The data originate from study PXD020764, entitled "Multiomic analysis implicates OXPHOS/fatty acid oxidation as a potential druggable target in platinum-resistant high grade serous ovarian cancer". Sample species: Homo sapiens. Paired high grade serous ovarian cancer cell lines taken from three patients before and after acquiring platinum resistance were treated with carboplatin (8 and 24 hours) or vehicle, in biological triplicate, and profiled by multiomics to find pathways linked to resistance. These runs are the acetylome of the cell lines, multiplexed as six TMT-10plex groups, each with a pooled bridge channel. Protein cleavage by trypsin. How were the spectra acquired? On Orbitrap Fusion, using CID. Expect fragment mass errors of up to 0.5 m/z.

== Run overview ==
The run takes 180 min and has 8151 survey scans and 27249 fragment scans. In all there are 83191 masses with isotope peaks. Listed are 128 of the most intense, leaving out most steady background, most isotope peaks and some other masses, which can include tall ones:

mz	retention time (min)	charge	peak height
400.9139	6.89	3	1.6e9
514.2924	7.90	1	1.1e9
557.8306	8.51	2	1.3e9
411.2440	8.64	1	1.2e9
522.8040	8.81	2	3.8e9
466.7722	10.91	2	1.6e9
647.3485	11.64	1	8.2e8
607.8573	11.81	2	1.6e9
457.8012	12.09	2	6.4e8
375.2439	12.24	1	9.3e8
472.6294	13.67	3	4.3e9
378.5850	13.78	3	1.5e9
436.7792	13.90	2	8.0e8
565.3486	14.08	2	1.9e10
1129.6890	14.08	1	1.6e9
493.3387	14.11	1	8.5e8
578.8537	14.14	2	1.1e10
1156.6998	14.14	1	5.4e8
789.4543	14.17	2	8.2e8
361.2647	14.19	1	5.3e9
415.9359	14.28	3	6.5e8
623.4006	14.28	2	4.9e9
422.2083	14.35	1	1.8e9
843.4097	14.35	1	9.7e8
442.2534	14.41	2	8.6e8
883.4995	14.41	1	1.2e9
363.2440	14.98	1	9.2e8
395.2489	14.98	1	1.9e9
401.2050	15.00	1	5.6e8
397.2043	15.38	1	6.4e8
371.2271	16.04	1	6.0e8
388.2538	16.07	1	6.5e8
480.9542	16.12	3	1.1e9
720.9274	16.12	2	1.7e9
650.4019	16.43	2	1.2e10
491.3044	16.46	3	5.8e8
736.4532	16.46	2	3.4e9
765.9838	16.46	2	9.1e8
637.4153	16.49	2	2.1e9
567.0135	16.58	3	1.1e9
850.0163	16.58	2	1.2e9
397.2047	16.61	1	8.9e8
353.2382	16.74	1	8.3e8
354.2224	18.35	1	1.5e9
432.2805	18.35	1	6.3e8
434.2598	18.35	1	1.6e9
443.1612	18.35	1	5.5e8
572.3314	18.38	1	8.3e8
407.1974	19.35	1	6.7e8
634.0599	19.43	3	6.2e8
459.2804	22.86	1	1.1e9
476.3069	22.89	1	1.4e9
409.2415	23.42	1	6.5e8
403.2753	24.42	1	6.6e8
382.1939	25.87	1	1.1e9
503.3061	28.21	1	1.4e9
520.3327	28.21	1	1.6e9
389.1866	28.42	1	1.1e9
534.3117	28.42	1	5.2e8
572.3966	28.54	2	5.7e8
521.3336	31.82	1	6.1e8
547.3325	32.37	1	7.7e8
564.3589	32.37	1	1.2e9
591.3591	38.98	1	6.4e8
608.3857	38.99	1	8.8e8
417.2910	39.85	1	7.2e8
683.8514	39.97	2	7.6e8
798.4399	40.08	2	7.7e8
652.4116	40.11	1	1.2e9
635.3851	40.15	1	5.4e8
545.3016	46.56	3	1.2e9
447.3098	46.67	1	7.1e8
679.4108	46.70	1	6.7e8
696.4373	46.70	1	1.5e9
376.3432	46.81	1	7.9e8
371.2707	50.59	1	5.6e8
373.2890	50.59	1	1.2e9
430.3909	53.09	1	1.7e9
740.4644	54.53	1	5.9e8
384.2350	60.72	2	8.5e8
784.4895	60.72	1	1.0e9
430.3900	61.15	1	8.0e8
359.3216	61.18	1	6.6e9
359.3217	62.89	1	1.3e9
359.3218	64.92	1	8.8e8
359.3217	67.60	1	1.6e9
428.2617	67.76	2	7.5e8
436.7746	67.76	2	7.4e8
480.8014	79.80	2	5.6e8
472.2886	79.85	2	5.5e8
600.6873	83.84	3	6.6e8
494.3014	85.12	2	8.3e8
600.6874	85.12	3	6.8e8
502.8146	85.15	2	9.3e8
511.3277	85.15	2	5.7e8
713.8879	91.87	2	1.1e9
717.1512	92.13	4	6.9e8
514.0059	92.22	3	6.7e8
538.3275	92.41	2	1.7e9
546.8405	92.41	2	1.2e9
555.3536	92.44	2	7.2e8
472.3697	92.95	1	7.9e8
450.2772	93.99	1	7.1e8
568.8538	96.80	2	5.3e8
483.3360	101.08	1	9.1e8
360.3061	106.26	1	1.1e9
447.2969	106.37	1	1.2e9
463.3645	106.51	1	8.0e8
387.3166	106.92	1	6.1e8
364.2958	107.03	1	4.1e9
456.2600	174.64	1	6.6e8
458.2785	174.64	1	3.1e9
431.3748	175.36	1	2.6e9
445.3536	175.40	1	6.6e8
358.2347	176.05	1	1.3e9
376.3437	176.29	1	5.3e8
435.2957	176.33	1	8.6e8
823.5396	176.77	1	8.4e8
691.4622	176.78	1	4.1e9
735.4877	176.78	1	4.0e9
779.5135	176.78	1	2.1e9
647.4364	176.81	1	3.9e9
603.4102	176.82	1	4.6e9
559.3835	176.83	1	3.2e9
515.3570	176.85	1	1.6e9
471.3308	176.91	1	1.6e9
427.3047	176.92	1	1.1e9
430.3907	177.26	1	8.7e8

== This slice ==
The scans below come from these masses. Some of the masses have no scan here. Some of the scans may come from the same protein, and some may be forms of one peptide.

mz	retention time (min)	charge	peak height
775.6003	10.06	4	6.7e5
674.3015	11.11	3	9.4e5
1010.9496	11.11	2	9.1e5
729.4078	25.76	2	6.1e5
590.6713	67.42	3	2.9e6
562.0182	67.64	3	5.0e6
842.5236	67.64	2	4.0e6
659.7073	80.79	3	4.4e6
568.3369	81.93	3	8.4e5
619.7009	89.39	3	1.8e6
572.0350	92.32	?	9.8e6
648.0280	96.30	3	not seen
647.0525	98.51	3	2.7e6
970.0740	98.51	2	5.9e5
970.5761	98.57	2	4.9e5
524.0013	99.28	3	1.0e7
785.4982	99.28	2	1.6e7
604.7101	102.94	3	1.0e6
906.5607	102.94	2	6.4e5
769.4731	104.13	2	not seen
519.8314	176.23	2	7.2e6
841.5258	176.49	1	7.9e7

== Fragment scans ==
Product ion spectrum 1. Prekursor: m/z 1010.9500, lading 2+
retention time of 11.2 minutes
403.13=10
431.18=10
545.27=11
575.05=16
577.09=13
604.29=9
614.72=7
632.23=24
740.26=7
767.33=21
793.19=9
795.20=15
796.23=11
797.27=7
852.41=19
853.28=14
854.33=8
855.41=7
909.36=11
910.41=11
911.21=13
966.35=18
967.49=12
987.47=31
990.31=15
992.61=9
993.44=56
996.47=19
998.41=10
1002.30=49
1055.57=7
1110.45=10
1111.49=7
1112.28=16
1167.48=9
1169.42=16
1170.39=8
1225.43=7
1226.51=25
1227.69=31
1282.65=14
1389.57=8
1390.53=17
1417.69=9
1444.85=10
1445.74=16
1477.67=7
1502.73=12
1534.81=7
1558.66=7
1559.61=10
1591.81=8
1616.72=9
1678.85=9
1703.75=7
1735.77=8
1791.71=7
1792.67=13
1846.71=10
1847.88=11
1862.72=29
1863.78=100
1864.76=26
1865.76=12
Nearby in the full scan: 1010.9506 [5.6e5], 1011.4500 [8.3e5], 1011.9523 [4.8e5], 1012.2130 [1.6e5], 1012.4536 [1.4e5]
Peaks accounted for: 403.13 = a(3)+; 431.18 = b(3)+; 545.27 = b(5)+; 577.09 = y(7)+; 604.29 = a(6)+; 632.23 = b(6)+; 740.26 = y(8)+; 767.33 = a(7)+ or y(19)++; 795.20 = b(7)+; 852.41 = b(8)+; 909.36 = b(9)+; 911.21 = y(11)+; 966.35 = b(10)+; 967.49 = b(10)+ isotope; 998.41 = y(12)+; 1055.57 = y(13)+; 1110.45 = b(12)+; 1111.49 = b(12)+ isotope; 1112.28 = y(14)+; 1167.48 = b(13)+; 1169.42 = y(15)+; 1170.39 = y(15)+ isotope; 1226.51 = y(16)+; 1389.57 = y(17)+; 1558.66 = b(18)+; 1846.71 = b(22)+; 1847.88 = b(22)+ isotope
Proposed peptide: (tmt)-GGSGGSYGGGGSGGGYGGGSGSR (99%)
Protein: Keratin, type I cytoskeletal 9 (KRT9, P35527) (or a close relative), a common contaminant

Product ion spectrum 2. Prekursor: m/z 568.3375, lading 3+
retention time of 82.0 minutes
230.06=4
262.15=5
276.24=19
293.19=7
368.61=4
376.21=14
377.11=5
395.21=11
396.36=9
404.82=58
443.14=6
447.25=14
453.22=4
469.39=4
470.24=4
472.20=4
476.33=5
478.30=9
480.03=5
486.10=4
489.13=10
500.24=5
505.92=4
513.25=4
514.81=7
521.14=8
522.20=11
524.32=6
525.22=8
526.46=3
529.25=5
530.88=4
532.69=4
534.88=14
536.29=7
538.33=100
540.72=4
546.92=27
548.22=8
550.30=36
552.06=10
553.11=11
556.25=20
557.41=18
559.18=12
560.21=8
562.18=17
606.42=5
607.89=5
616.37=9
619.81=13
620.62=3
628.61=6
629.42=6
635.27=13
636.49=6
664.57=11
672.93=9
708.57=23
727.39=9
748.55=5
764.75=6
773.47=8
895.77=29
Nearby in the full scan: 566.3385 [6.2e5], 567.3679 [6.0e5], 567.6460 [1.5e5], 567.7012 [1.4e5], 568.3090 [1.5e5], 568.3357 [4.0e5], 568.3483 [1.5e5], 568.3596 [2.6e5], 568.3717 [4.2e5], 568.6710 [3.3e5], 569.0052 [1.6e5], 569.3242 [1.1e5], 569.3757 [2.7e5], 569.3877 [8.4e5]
Peaks accounted for: 404.82 = b(5)++; 472.20 = y(4)+; 478.30 = b(6)++; 505.92 = y(8)++; 534.88 = b(7)++; 616.37 = b(8)++; 635.27 = y(5)+; 672.93 = b(9)++; 708.57 = b(10)++; 748.55 = y(6)+
Proposed peptide: (tmt)-RGHIDFIYLALR (99%)
Protein: Evolutionarily conserved signaling intermediate in Toll pathway, mitochondrial (ECSIT, Q9BQ95)

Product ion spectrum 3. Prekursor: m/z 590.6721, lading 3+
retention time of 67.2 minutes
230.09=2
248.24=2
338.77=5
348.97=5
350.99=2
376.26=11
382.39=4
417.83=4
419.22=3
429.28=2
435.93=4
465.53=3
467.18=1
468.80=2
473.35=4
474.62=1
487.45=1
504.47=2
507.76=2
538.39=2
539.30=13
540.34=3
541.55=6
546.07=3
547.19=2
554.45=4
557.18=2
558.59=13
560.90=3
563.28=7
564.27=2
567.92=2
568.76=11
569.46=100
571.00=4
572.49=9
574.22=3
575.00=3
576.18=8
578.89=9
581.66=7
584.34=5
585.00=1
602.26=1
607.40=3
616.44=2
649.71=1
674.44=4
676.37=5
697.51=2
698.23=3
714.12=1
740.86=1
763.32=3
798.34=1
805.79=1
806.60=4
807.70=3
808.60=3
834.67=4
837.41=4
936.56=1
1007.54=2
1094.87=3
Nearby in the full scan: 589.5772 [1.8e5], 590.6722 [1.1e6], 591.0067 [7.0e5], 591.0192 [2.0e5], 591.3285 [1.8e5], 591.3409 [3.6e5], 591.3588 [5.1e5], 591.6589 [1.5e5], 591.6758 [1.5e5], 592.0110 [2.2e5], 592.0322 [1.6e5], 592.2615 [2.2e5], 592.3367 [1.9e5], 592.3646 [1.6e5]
Peaks accounted for: 338.77 = y(3)++; 376.26 = y(1)+; 417.83 = y(5)++; 419.22 = b(5)++; 468.80 = b(6)++; 539.30 = y(2)+; 540.34 = y(2)+ isotope; 616.44 = b(9)++; 674.44 = b(4)+; 676.37 = y(3)+; 763.32 = y(4)+; 837.41 = b(5)+; 936.56 = b(6)+; 1007.54 = b(7)+
Proposed peptide: (tmt)-LM(ox)ALYVASHYK(tmt) (99%)
Protein: RNA cytidine acetyltransferase (NAT10, Q9H0A0)

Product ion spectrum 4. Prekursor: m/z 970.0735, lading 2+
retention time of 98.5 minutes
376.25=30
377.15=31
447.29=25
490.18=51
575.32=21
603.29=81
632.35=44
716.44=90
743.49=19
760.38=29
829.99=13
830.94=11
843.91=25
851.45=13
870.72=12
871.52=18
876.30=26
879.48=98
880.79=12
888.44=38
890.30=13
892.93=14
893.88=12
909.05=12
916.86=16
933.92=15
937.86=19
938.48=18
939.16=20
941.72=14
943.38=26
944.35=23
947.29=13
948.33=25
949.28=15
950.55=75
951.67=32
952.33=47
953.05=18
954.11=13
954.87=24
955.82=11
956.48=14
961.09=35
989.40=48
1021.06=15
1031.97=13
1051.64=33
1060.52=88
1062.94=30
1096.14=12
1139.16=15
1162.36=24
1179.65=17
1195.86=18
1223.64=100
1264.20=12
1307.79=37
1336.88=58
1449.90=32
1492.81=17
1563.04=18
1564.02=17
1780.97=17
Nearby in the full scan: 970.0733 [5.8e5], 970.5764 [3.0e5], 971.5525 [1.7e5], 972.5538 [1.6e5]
Peaks accounted for: 376.25 = y(1)+; 377.15 = b(1)+; 447.29 = y(2)+; 490.18 = b(2)+; 575.32 = y(3)+; 603.29 = b(3)+; 632.35 = y(4)+; 716.44 = b(4)+; 760.38 = y(5)+; 851.45 = a(5)+; 871.52 = y(6)-NH3+; 879.48 = b(5)+; 888.44 = y(6)+; 950.55 = b(6)+; 951.67 = b(6)+ isotope; 961.09 = precursor-H2O++; 989.40 = y(7)+; 1051.64 = b(7)+; 1060.52 = y(8)+; 1179.65 = b(8)+; 1223.64 = y(9)+; 1307.79 = b(9)+; 1336.88 = y(10)+; 1449.90 = y(11)+; 1492.81 = b(11)+
Proposed peptide: (tmt)-FLLLYATQQGQAK(tmt) (99%)
Protein: Methionine synthase reductase (MTRR, Q9UBK8)

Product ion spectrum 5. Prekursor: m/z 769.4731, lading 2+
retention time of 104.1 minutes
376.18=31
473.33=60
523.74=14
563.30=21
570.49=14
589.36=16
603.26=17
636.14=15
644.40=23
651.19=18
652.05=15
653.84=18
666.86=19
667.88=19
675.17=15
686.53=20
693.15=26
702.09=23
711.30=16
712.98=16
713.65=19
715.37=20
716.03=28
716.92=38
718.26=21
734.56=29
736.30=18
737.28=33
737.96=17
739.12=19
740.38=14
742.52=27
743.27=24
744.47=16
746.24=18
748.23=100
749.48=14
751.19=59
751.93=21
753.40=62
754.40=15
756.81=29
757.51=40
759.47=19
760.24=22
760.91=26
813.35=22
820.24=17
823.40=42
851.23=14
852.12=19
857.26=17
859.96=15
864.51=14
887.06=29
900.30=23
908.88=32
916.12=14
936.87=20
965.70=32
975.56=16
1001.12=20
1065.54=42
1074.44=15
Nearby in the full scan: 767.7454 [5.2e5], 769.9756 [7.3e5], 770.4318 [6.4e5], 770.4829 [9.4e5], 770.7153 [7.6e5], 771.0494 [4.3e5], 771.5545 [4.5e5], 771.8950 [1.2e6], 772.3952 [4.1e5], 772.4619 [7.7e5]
Peaks accounted for: 376.18 = y(1)+; 473.33 = y(2)+; 563.30 = b(3)+; 715.37 = y(4)+; 823.40 = b(5)+; 975.56 = y(6)+; 1065.54 = b(7)+; 1074.44 = y(7)+
Proposed peptide: (tmt)-SFVFILEPK(tmt) (65%); or something else (35%)
Protein: 1-phosphatidylinositol 4,5-bisphosphate phosphodiesterase gamma-2 (PLCG2, P16885), if the peptide is right

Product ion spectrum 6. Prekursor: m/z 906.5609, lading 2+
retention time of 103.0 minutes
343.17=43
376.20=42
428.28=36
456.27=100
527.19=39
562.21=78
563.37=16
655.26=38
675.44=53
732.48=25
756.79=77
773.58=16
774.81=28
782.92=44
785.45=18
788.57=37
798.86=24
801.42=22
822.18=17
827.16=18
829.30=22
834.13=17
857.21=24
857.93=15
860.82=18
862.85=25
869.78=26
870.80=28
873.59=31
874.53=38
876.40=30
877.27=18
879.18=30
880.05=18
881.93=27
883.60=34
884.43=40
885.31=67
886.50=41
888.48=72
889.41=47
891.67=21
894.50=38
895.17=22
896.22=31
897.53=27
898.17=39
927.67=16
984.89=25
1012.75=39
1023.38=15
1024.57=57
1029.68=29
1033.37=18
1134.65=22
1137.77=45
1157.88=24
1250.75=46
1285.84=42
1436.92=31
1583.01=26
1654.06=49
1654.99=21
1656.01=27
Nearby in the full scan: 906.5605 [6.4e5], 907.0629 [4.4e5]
Peaks accounted for: 376.20 = y(1)+; 428.28 = b(2)+; 527.19 = b(3)+; 562.21 = y(2)+; 563.37 = y(2)+ isotope; 655.26 = b(4)+; 675.44 = y(3)+; 788.57 = y(4)+; 897.53 = precursor-H2O++; 1024.57 = b(7)+; 1029.68 = y(6)+; 1137.77 = b(8)+; 1157.88 = y(7)+; 1250.75 = b(9)+; 1285.84 = y(8)+; 1436.92 = b(10)+
Proposed peptide: (tmt)-PTVQQLQILWK(tmt) (99%)
Protein: Phospholipase A-2-activating protein (PLAA, Q9Y263)

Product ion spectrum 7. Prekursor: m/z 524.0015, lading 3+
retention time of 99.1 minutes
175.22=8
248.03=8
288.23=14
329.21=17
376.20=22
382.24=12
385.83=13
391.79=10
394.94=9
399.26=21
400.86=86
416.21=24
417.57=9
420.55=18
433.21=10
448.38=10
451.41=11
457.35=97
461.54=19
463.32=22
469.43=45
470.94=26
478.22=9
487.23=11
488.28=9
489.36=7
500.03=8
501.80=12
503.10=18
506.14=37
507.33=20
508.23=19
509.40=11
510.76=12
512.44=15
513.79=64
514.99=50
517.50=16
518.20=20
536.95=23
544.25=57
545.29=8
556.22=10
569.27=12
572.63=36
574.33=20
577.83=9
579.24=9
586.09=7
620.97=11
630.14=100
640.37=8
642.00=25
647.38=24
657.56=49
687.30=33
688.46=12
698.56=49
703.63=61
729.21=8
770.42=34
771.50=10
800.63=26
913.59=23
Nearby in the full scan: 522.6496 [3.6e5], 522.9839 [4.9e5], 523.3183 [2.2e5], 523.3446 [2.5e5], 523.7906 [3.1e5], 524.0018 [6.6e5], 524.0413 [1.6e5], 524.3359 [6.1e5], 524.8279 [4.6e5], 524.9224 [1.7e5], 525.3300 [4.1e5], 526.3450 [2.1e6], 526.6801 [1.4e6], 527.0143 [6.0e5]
Peaks accounted for: 175.22 = y(1)+; 288.23 = y(2)+; 329.21 = y(5)++; 385.83 = y(6)++; 391.79 = b(5)-H2O++; 400.86 = b(5)++; 416.21 = y(3)+; 448.38 = b(6)-H2O++; 457.35 = b(6)++; 470.94 = y(7)++; 513.79 = b(7)++; 544.25 = y(4)+; 545.29 = y(4)+ isotope; 577.83 = b(8)++; 640.37 = y(5)-NH3+; 642.00 = b(9)++; 698.56 = b(10)++; 770.42 = y(6)+; 771.50 = y(6)+ isotope; 913.59 = b(6)+
Proposed peptide: (tmt)-SLSLK(ac)LIQQLR (99%)
Protein: RNA cytidine acetyltransferase (NAT10, Q9H0A0)

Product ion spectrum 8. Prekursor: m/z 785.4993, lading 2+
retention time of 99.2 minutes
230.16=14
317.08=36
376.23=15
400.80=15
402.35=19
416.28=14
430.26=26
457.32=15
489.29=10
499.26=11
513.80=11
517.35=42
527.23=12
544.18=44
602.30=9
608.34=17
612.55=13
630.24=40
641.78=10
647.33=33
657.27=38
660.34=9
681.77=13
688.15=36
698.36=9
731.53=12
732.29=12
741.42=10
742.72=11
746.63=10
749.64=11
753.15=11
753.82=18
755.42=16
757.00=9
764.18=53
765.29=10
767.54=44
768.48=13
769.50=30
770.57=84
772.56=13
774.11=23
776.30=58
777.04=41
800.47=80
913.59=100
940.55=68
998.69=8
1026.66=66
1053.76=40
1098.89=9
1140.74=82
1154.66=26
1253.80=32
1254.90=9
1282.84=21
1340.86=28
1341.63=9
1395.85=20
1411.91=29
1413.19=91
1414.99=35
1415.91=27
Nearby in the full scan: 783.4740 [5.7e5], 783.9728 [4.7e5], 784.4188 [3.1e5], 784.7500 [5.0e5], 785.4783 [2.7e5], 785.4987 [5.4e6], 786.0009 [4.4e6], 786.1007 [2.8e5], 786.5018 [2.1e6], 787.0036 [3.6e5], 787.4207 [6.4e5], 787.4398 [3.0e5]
The same neutral mass as scan 7, in a different charge state and at about the same time. Recurring here: scan 7's b(5)++, b(6)+, b(6)++, y(3)+, y(4)+ and y(6)+.
Peaks accounted for: 317.08 = b(1)+; 400.80 = b(5)++; 402.35 = a(2)+; 416.28 = y(3)+; 430.26 = b(2)+; 457.32 = b(6)++; 489.29 = a(3)+; 499.26 = b(3)-H2O+; 517.35 = b(3)+; 527.23 = y(4)-NH3+ or y(8)++; 544.18 = y(4)+; 602.30 = a(4)+; 612.55 = b(4)-H2O+; 630.24 = b(4)+; 657.27 = y(5)+; 770.57 = y(6)+; 776.30 = precursor-H2O++; 800.47 = b(5)+; 913.59 = b(6)+; 940.55 = y(7)+; 998.69 = a(7)+; 1026.66 = b(7)+; 1053.76 = y(8)+; 1140.74 = y(9)+; 1154.66 = b(8)+; 1253.80 = y(10)+; 1254.90 = y(10)+ isotope; 1282.84 = b(9)+; 1395.85 = b(10)+
Proposed peptide: (tmt)-SLSLK(ac)LIQQLR (99%)
Protein: RNA cytidine acetyltransferase (NAT10, Q9H0A0)

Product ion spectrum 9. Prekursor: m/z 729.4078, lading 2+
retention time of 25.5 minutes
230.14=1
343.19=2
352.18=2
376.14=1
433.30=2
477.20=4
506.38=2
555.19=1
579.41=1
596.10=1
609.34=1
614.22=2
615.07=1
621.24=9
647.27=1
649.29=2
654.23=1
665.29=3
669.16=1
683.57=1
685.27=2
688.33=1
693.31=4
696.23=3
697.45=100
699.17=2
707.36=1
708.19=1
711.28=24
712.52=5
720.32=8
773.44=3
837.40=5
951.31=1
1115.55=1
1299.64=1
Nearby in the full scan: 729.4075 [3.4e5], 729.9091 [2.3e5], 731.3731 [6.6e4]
Peaks accounted for: 477.20 = y(6)++; 621.24 = b(3)+; 720.32 = precursor-H2O++
Proposed peptide: (tmt)-LYDSM(ox)K(ac)GK(tmt) (90%)
Protein: Annexin A2 (ANXA2, P07355) (or a close relative)

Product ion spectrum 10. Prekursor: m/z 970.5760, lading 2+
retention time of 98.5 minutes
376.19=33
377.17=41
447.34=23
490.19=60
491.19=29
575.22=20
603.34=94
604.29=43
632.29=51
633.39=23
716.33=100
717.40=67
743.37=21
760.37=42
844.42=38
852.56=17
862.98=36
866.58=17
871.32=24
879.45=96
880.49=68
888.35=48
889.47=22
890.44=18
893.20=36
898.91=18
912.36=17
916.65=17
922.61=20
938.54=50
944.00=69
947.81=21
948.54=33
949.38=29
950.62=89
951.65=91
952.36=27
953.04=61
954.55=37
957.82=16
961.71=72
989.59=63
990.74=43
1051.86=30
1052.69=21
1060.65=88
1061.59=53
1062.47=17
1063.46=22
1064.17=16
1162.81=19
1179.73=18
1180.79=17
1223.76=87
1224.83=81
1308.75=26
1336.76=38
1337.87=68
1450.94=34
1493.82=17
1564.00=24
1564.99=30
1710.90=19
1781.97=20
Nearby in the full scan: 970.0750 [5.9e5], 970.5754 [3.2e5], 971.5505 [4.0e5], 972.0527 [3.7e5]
Peaks accounted for: 376.19 = y(1)+; 377.17 = b(1)+; 447.34 = y(2)+; 490.19 = b(2)+; 575.22 = y(3)+; 603.34 = b(3)+; 604.29 = b(3)+ isotope; 632.29 = y(4)+; 633.39 = y(4)+ isotope; 716.33 = b(4)+; 743.37 = y(5)-NH3+; 760.37 = y(5)+; 871.32 = y(6)-NH3+; 879.45 = b(5)+; 880.49 = b(5)+ isotope; 888.35 = y(6)+; 889.47 = y(6)+ isotope; 922.61 = a(6)+; 950.62 = b(6)+; 989.59 = y(7)+; 990.74 = y(7)+ isotope; 1060.65 = y(8)+; 1061.59 = y(8)+ isotope; 1179.73 = b(8)+; 1223.76 = y(9)+; 1224.83 = y(9)+ isotope; 1336.76 = y(10)+; 1564.00 = b(12)+
Proposed peptide: (tmt)-FLLLYATQQGQAK(tmt) via the M+1 peak (90%); or (tmt)-FLLLYATQ(deam)QGQAK(tmt) (5%)
Protein: Methionine synthase reductase (MTRR, Q9UBK8)

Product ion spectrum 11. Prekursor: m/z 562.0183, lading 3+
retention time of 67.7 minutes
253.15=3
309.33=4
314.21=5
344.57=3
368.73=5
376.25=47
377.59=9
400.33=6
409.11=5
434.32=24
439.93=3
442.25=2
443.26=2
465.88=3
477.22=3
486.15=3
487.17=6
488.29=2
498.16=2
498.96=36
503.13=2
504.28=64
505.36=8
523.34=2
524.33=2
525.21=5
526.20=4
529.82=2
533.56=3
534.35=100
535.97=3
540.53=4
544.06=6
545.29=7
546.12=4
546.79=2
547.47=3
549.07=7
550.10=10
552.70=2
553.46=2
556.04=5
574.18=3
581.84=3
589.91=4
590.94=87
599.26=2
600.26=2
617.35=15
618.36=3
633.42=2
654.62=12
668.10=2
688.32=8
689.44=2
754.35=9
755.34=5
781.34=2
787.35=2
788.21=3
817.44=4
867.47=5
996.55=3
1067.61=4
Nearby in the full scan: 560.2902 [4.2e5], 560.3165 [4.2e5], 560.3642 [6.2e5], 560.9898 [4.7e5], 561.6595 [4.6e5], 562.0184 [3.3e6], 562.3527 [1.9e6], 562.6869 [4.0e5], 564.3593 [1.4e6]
Peaks accounted for: 376.25 = y(1)+; 377.59 = b(5)++; 434.32 = b(6)++; 465.88 = y(6)++; 498.96 = b(7)++; 504.28 = y(2)+; 505.36 = y(2)+ isotope; 534.35 = b(8)++; 590.94 = b(9)++; 617.35 = y(3)+; 618.36 = y(3)+ isotope; 654.62 = b(10)++; 688.32 = y(4)+; 689.44 = y(4)+ isotope; 754.35 = b(5)+; 755.34 = b(5)+ isotope; 817.44 = y(5)+; 867.47 = b(6)+; 996.55 = b(7)+; 1067.61 = b(8)+
Proposed peptide: (tmt)-VAPSK(ac)LEALQK(tmt) (99%)
Protein: Negative elongation factor B (NELFB, Q8WX92)

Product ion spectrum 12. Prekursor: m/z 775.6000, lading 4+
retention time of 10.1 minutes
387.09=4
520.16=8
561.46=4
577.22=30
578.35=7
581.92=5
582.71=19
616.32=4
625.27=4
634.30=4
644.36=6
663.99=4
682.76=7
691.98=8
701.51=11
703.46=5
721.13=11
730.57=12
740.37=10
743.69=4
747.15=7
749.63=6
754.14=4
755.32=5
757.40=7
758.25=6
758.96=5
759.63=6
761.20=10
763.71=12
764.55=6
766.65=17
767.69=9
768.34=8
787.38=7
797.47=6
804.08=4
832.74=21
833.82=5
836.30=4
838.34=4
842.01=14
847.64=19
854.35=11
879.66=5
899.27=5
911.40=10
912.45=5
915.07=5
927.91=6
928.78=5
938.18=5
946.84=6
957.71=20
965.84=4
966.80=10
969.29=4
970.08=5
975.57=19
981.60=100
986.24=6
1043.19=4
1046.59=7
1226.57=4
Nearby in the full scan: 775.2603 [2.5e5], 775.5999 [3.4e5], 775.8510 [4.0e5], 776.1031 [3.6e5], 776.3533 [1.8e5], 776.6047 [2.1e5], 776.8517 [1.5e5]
Compared with scan 1, the neutral mass is about 1078.49 Da heavier. Shared peaks include scan 1's y(7)+, y(8)+, y(11)+ and y(16)+.
Peaks accounted for: 520.16 = y(6)+; 577.22 = y(7)+; 578.35 = y(7)+ isotope; 701.51 = b(23)+++; 730.57 = b(24)+++ or y(18)-NH3++; 740.37 = y(8)+; 755.32 = b(15)++; 797.47 = y(9)+; 836.30 = y(10)-H2O+; 842.01 = b(28)+++; 854.35 = y(10)+; 911.40 = y(11)+; 912.45 = y(11)+ isotope; 1046.59 = y(26)++; 1226.57 = y(16)+
Proposed peptide: (tmt)-GGSGGSYGRGSRGGSGGSYGGGGSGGGYGGGSGSR (99%)
Protein: Keratin, type I cytoskeletal 9 (KRT9, P35527) (or a close relative), a common contaminant

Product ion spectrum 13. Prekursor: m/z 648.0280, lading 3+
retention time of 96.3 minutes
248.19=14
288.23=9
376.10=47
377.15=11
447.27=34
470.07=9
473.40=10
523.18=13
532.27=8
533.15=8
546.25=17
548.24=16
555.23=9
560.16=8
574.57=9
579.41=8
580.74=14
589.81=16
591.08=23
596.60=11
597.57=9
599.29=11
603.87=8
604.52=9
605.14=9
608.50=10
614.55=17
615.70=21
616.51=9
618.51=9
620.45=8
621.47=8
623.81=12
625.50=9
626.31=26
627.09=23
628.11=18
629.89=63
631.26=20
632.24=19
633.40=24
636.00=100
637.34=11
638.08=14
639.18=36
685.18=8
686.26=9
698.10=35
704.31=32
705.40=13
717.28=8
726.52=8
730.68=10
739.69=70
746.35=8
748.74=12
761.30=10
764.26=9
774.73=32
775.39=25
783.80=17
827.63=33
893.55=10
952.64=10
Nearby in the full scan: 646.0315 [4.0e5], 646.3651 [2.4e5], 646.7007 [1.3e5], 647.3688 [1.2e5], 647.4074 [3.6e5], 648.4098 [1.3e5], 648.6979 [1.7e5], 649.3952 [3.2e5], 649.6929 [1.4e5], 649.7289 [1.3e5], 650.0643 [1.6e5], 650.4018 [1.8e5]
Peaks accounted for: 376.10 = y(1)+; 447.27 = y(2)+; 548.24 = y(3)+; 589.81 = b(9)++; 591.08 = y(9)++; 620.45 = a(4)+; 698.10 = b(11)++; 704.31 = y(11)++; 761.30 = b(5)+; 764.26 = y(5)+; 783.80 = b(13)++ or y(13)++
Proposed peptide: (tmt)-FGTLLSGSWDTTAK(tmt) (99%)
Protein: Phospholipase A-2-activating protein (PLAA, Q9Y263)

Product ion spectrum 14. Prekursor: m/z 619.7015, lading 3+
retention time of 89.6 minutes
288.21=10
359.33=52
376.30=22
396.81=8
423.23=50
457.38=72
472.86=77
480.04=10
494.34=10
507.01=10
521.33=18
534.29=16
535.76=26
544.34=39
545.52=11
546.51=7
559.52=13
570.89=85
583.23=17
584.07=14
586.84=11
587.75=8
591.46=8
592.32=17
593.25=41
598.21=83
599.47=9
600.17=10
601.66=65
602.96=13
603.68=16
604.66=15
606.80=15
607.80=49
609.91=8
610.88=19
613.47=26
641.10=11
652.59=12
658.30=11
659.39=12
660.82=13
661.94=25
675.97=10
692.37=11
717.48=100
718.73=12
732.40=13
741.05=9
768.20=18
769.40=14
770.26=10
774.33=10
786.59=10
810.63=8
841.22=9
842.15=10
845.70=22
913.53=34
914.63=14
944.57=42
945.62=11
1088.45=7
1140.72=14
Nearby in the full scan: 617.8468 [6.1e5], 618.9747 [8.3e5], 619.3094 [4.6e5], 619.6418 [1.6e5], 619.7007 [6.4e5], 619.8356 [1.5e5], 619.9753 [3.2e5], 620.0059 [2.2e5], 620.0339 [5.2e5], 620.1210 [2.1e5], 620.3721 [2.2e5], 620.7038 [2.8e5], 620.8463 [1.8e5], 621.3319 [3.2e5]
Peaks accounted for: 359.33 = y(4)++; 376.30 = y(1)+; 423.23 = b(5)++; 457.38 = y(6)++; 472.86 = b(6)++; 507.01 = y(7)++; 521.33 = b(7)++; 534.29 = a(3)+; 544.34 = b(3)-H2O+; 545.52 = b(3)-H2O+ isotope; 570.89 = b(8)++; 592.32 = y(8)++; 717.48 = y(4)+; 741.05 = y(11)++; 913.53 = y(6)+; 914.63 = y(6)+ isotope; 944.57 = b(6)+; 945.62 = b(6)+ isotope; 1140.72 = b(8)+
Proposed peptide: (tmt)-FNALK(ac)VPVPEDK(tmt) (98%)
Protein: ATP synthase peripheral stalk subunit d, mitochondrial (ATP5PD, O75947)

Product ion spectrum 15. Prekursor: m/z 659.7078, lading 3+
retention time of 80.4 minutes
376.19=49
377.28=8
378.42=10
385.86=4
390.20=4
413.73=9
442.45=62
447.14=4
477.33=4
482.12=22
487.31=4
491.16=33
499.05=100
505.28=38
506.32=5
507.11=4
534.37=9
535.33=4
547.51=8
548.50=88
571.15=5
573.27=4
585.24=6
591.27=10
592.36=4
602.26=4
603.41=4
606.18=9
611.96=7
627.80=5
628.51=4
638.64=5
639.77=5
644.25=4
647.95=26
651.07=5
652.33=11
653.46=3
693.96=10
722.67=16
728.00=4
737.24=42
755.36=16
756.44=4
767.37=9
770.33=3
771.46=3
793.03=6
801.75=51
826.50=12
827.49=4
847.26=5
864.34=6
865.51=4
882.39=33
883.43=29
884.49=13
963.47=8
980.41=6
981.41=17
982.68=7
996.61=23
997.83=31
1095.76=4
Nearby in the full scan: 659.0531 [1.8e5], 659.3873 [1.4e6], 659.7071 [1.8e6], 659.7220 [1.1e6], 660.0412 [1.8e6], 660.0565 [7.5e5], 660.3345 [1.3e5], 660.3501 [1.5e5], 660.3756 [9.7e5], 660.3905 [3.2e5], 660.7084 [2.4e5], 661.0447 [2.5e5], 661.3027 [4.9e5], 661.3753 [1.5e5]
Peaks accounted for: 376.19 = y(1)+; 377.28 = y(1)+ isotope; 378.42 = b(5)++; 413.73 = b(6)++; 442.45 = b(7)++; 487.31 = y(2)-H2O+; 491.16 = y(6)++; 499.05 = b(8)++; 505.28 = y(2)+; 506.32 = y(2)+ isotope; 548.50 = b(9)++; 585.24 = b(4)+; 606.18 = b(10)++; 611.96 = y(9)++; 652.33 = y(3)+; 653.46 = y(3)+ isotope; 737.24 = b(12)++; 755.36 = b(5)+; 756.44 = b(5)+ isotope; 767.37 = y(4)+; 801.75 = b(13)++; 826.50 = b(6)+; 827.49 = b(6)+ isotope; 864.34 = y(5)-H2O+; 882.39 = y(5)+; 963.47 = y(6)-H2O+; 981.41 = y(6)+; 996.61 = b(8)+; 1095.76 = b(9)+
Proposed peptide: (tmt)-ANVAK(ac)AGLVDDFEK(tmt) (99%)
Protein: ATP synthase peripheral stalk subunit d, mitochondrial (ATP5PD, O75947)

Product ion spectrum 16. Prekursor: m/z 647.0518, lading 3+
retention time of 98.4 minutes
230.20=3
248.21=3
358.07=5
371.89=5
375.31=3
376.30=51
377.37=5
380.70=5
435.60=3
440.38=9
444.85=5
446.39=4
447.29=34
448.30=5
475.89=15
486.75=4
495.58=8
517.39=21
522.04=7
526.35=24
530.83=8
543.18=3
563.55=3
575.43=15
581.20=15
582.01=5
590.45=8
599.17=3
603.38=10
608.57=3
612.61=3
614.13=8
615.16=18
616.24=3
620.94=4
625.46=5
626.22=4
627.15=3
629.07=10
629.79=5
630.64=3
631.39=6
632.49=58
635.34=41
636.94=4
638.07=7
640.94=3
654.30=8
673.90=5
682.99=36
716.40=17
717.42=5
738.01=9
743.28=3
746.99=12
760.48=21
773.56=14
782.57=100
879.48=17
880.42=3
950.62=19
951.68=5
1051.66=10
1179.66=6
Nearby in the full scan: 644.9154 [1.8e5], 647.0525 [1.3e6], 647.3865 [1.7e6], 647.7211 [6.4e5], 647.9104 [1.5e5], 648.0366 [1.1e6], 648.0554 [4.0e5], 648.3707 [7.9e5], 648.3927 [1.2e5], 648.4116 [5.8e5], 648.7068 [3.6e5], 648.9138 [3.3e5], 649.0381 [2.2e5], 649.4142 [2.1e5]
Same neutral mass as scan 4, at another charge and at about the same time. The peaks in common include scan 4's b(6)+, b(7)+, b(8)+, y(1)+, y(2)+, y(3)+, y(4)+ and y(5)+.
Peaks accounted for: 376.30 = y(1)+; 380.70 = y(5)++; 440.38 = b(5)++; 444.85 = y(6)++; 447.29 = y(2)+; 448.30 = y(2)+ isotope; 475.89 = b(6)++; 495.58 = y(7)++; 517.39 = b(7)-H2O++; 526.35 = b(7)++; 530.83 = y(8)++; 575.43 = y(3)+; 590.45 = b(8)++; 603.38 = b(3)+; 632.49 = y(4)+; 654.30 = b(9)++; 673.90 = b(10)-H2O++; 682.99 = b(10)++; 716.40 = b(4)+ or y(11)-H2O++; 738.01 = b(11)-H2O++; 746.99 = b(11)++; 760.48 = y(5)+; 879.48 = b(5)+; 880.42 = b(5)+ isotope; 950.62 = b(6)+; 951.68 = b(6)+ isotope; 1051.66 = b(7)+; 1179.66 = b(8)+
Proposed peptide: (tmt)-FLLLYATQQGQAK(tmt) (99%)
Protein: Methionine synthase reductase (MTRR, Q9UBK8)

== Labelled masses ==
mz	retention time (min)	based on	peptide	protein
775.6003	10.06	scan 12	(tmt)-GGSGGSYGRGSRGGSGGSYGGGGSGGGYGGGSGSR	KRT9 (or a close relative), a contaminant
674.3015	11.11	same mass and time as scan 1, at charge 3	(tmt)-GGSGGSYGGGGSGGGYGGGSGSR	KRT9 (or a close relative), a contaminant
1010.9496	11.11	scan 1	(tmt)-GGSGGSYGGGGSGGGYGGGSGSR	KRT9 (or a close relative), a contaminant
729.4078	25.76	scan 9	(tmt)-LYDSM(ox)K(ac)GK(tmt)	ANXA2 (or a close relative)
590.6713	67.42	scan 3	(tmt)-LM(ox)ALYVASHYK(tmt)	NAT10
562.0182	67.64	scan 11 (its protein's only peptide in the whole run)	(tmt)-VAPSK(ac)LEALQK(tmt)	NELFB (rests on one peptide)
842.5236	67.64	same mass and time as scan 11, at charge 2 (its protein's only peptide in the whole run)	(tmt)-VAPSK(ac)LEALQK(tmt)	NELFB (rests on one peptide)
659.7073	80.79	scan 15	(tmt)-ANVAK(ac)AGLVDDFEK(tmt)	ATP5PD
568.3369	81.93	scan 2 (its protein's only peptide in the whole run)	(tmt)-RGHIDFIYLALR	ECSIT (rests on one peptide)
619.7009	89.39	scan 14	(tmt)-FNALK(ac)VPVPEDK(tmt)	ATP5PD
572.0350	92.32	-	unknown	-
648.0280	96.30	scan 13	(tmt)-FGTLLSGSWDTTAK(tmt)	PLAA
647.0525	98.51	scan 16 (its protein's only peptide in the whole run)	(tmt)-FLLLYATQQGQAK(tmt)	MTRR (rests on one peptide)
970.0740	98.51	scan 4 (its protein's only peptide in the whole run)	(tmt)-FLLLYATQQGQAK(tmt)	MTRR (rests on one peptide)
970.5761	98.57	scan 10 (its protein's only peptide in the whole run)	(tmt)-FLLLYATQQGQAK(tmt) via the M+1 peak	MTRR (rests on one peptide)
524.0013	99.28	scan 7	(tmt)-SLSLK(ac)LIQQLR	NAT10
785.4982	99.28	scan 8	(tmt)-SLSLK(ac)LIQQLR	NAT10
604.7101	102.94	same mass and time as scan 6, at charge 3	(tmt)-PTVQQLQILWK(tmt)	PLAA
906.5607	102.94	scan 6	(tmt)-PTVQQLQILWK(tmt)	PLAA
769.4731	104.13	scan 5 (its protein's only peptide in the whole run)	(tmt)-SFVFILEPK(tmt) (uncertain)	PLCG2, if the peptide is right (rests on one peptide)
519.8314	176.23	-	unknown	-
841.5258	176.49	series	probably a PEG-type polymer or detergent, in a series 44.026 Da apart in neutral mass	-

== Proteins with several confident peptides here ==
- Scans 1 and 12: 2 peptides of Keratin, type I cytoskeletal 9 (KRT9, P35527), a common contaminant. These scans cover residues 479-513 of its 623 residues.
- Scans 3, 7 and 8: 2 peptides of RNA cytidine acetyltransferase (NAT10, Q9H0A0). These scans cover residues 422-432 and 529-539 of its 1025 residues.
- Scans 6 and 13: 2 peptides of Phospholipase A-2-activating protein (PLAA, Q9Y263). These scans cover residues 123-136 and 591-601 of its 795 residues.
- Scans 14 and 15: 2 peptides of ATP synthase peripheral stalk subunit d, mitochondrial (ATP5PD, O75947). These scans cover residues 59-72 and 74-85 of its 161 residues.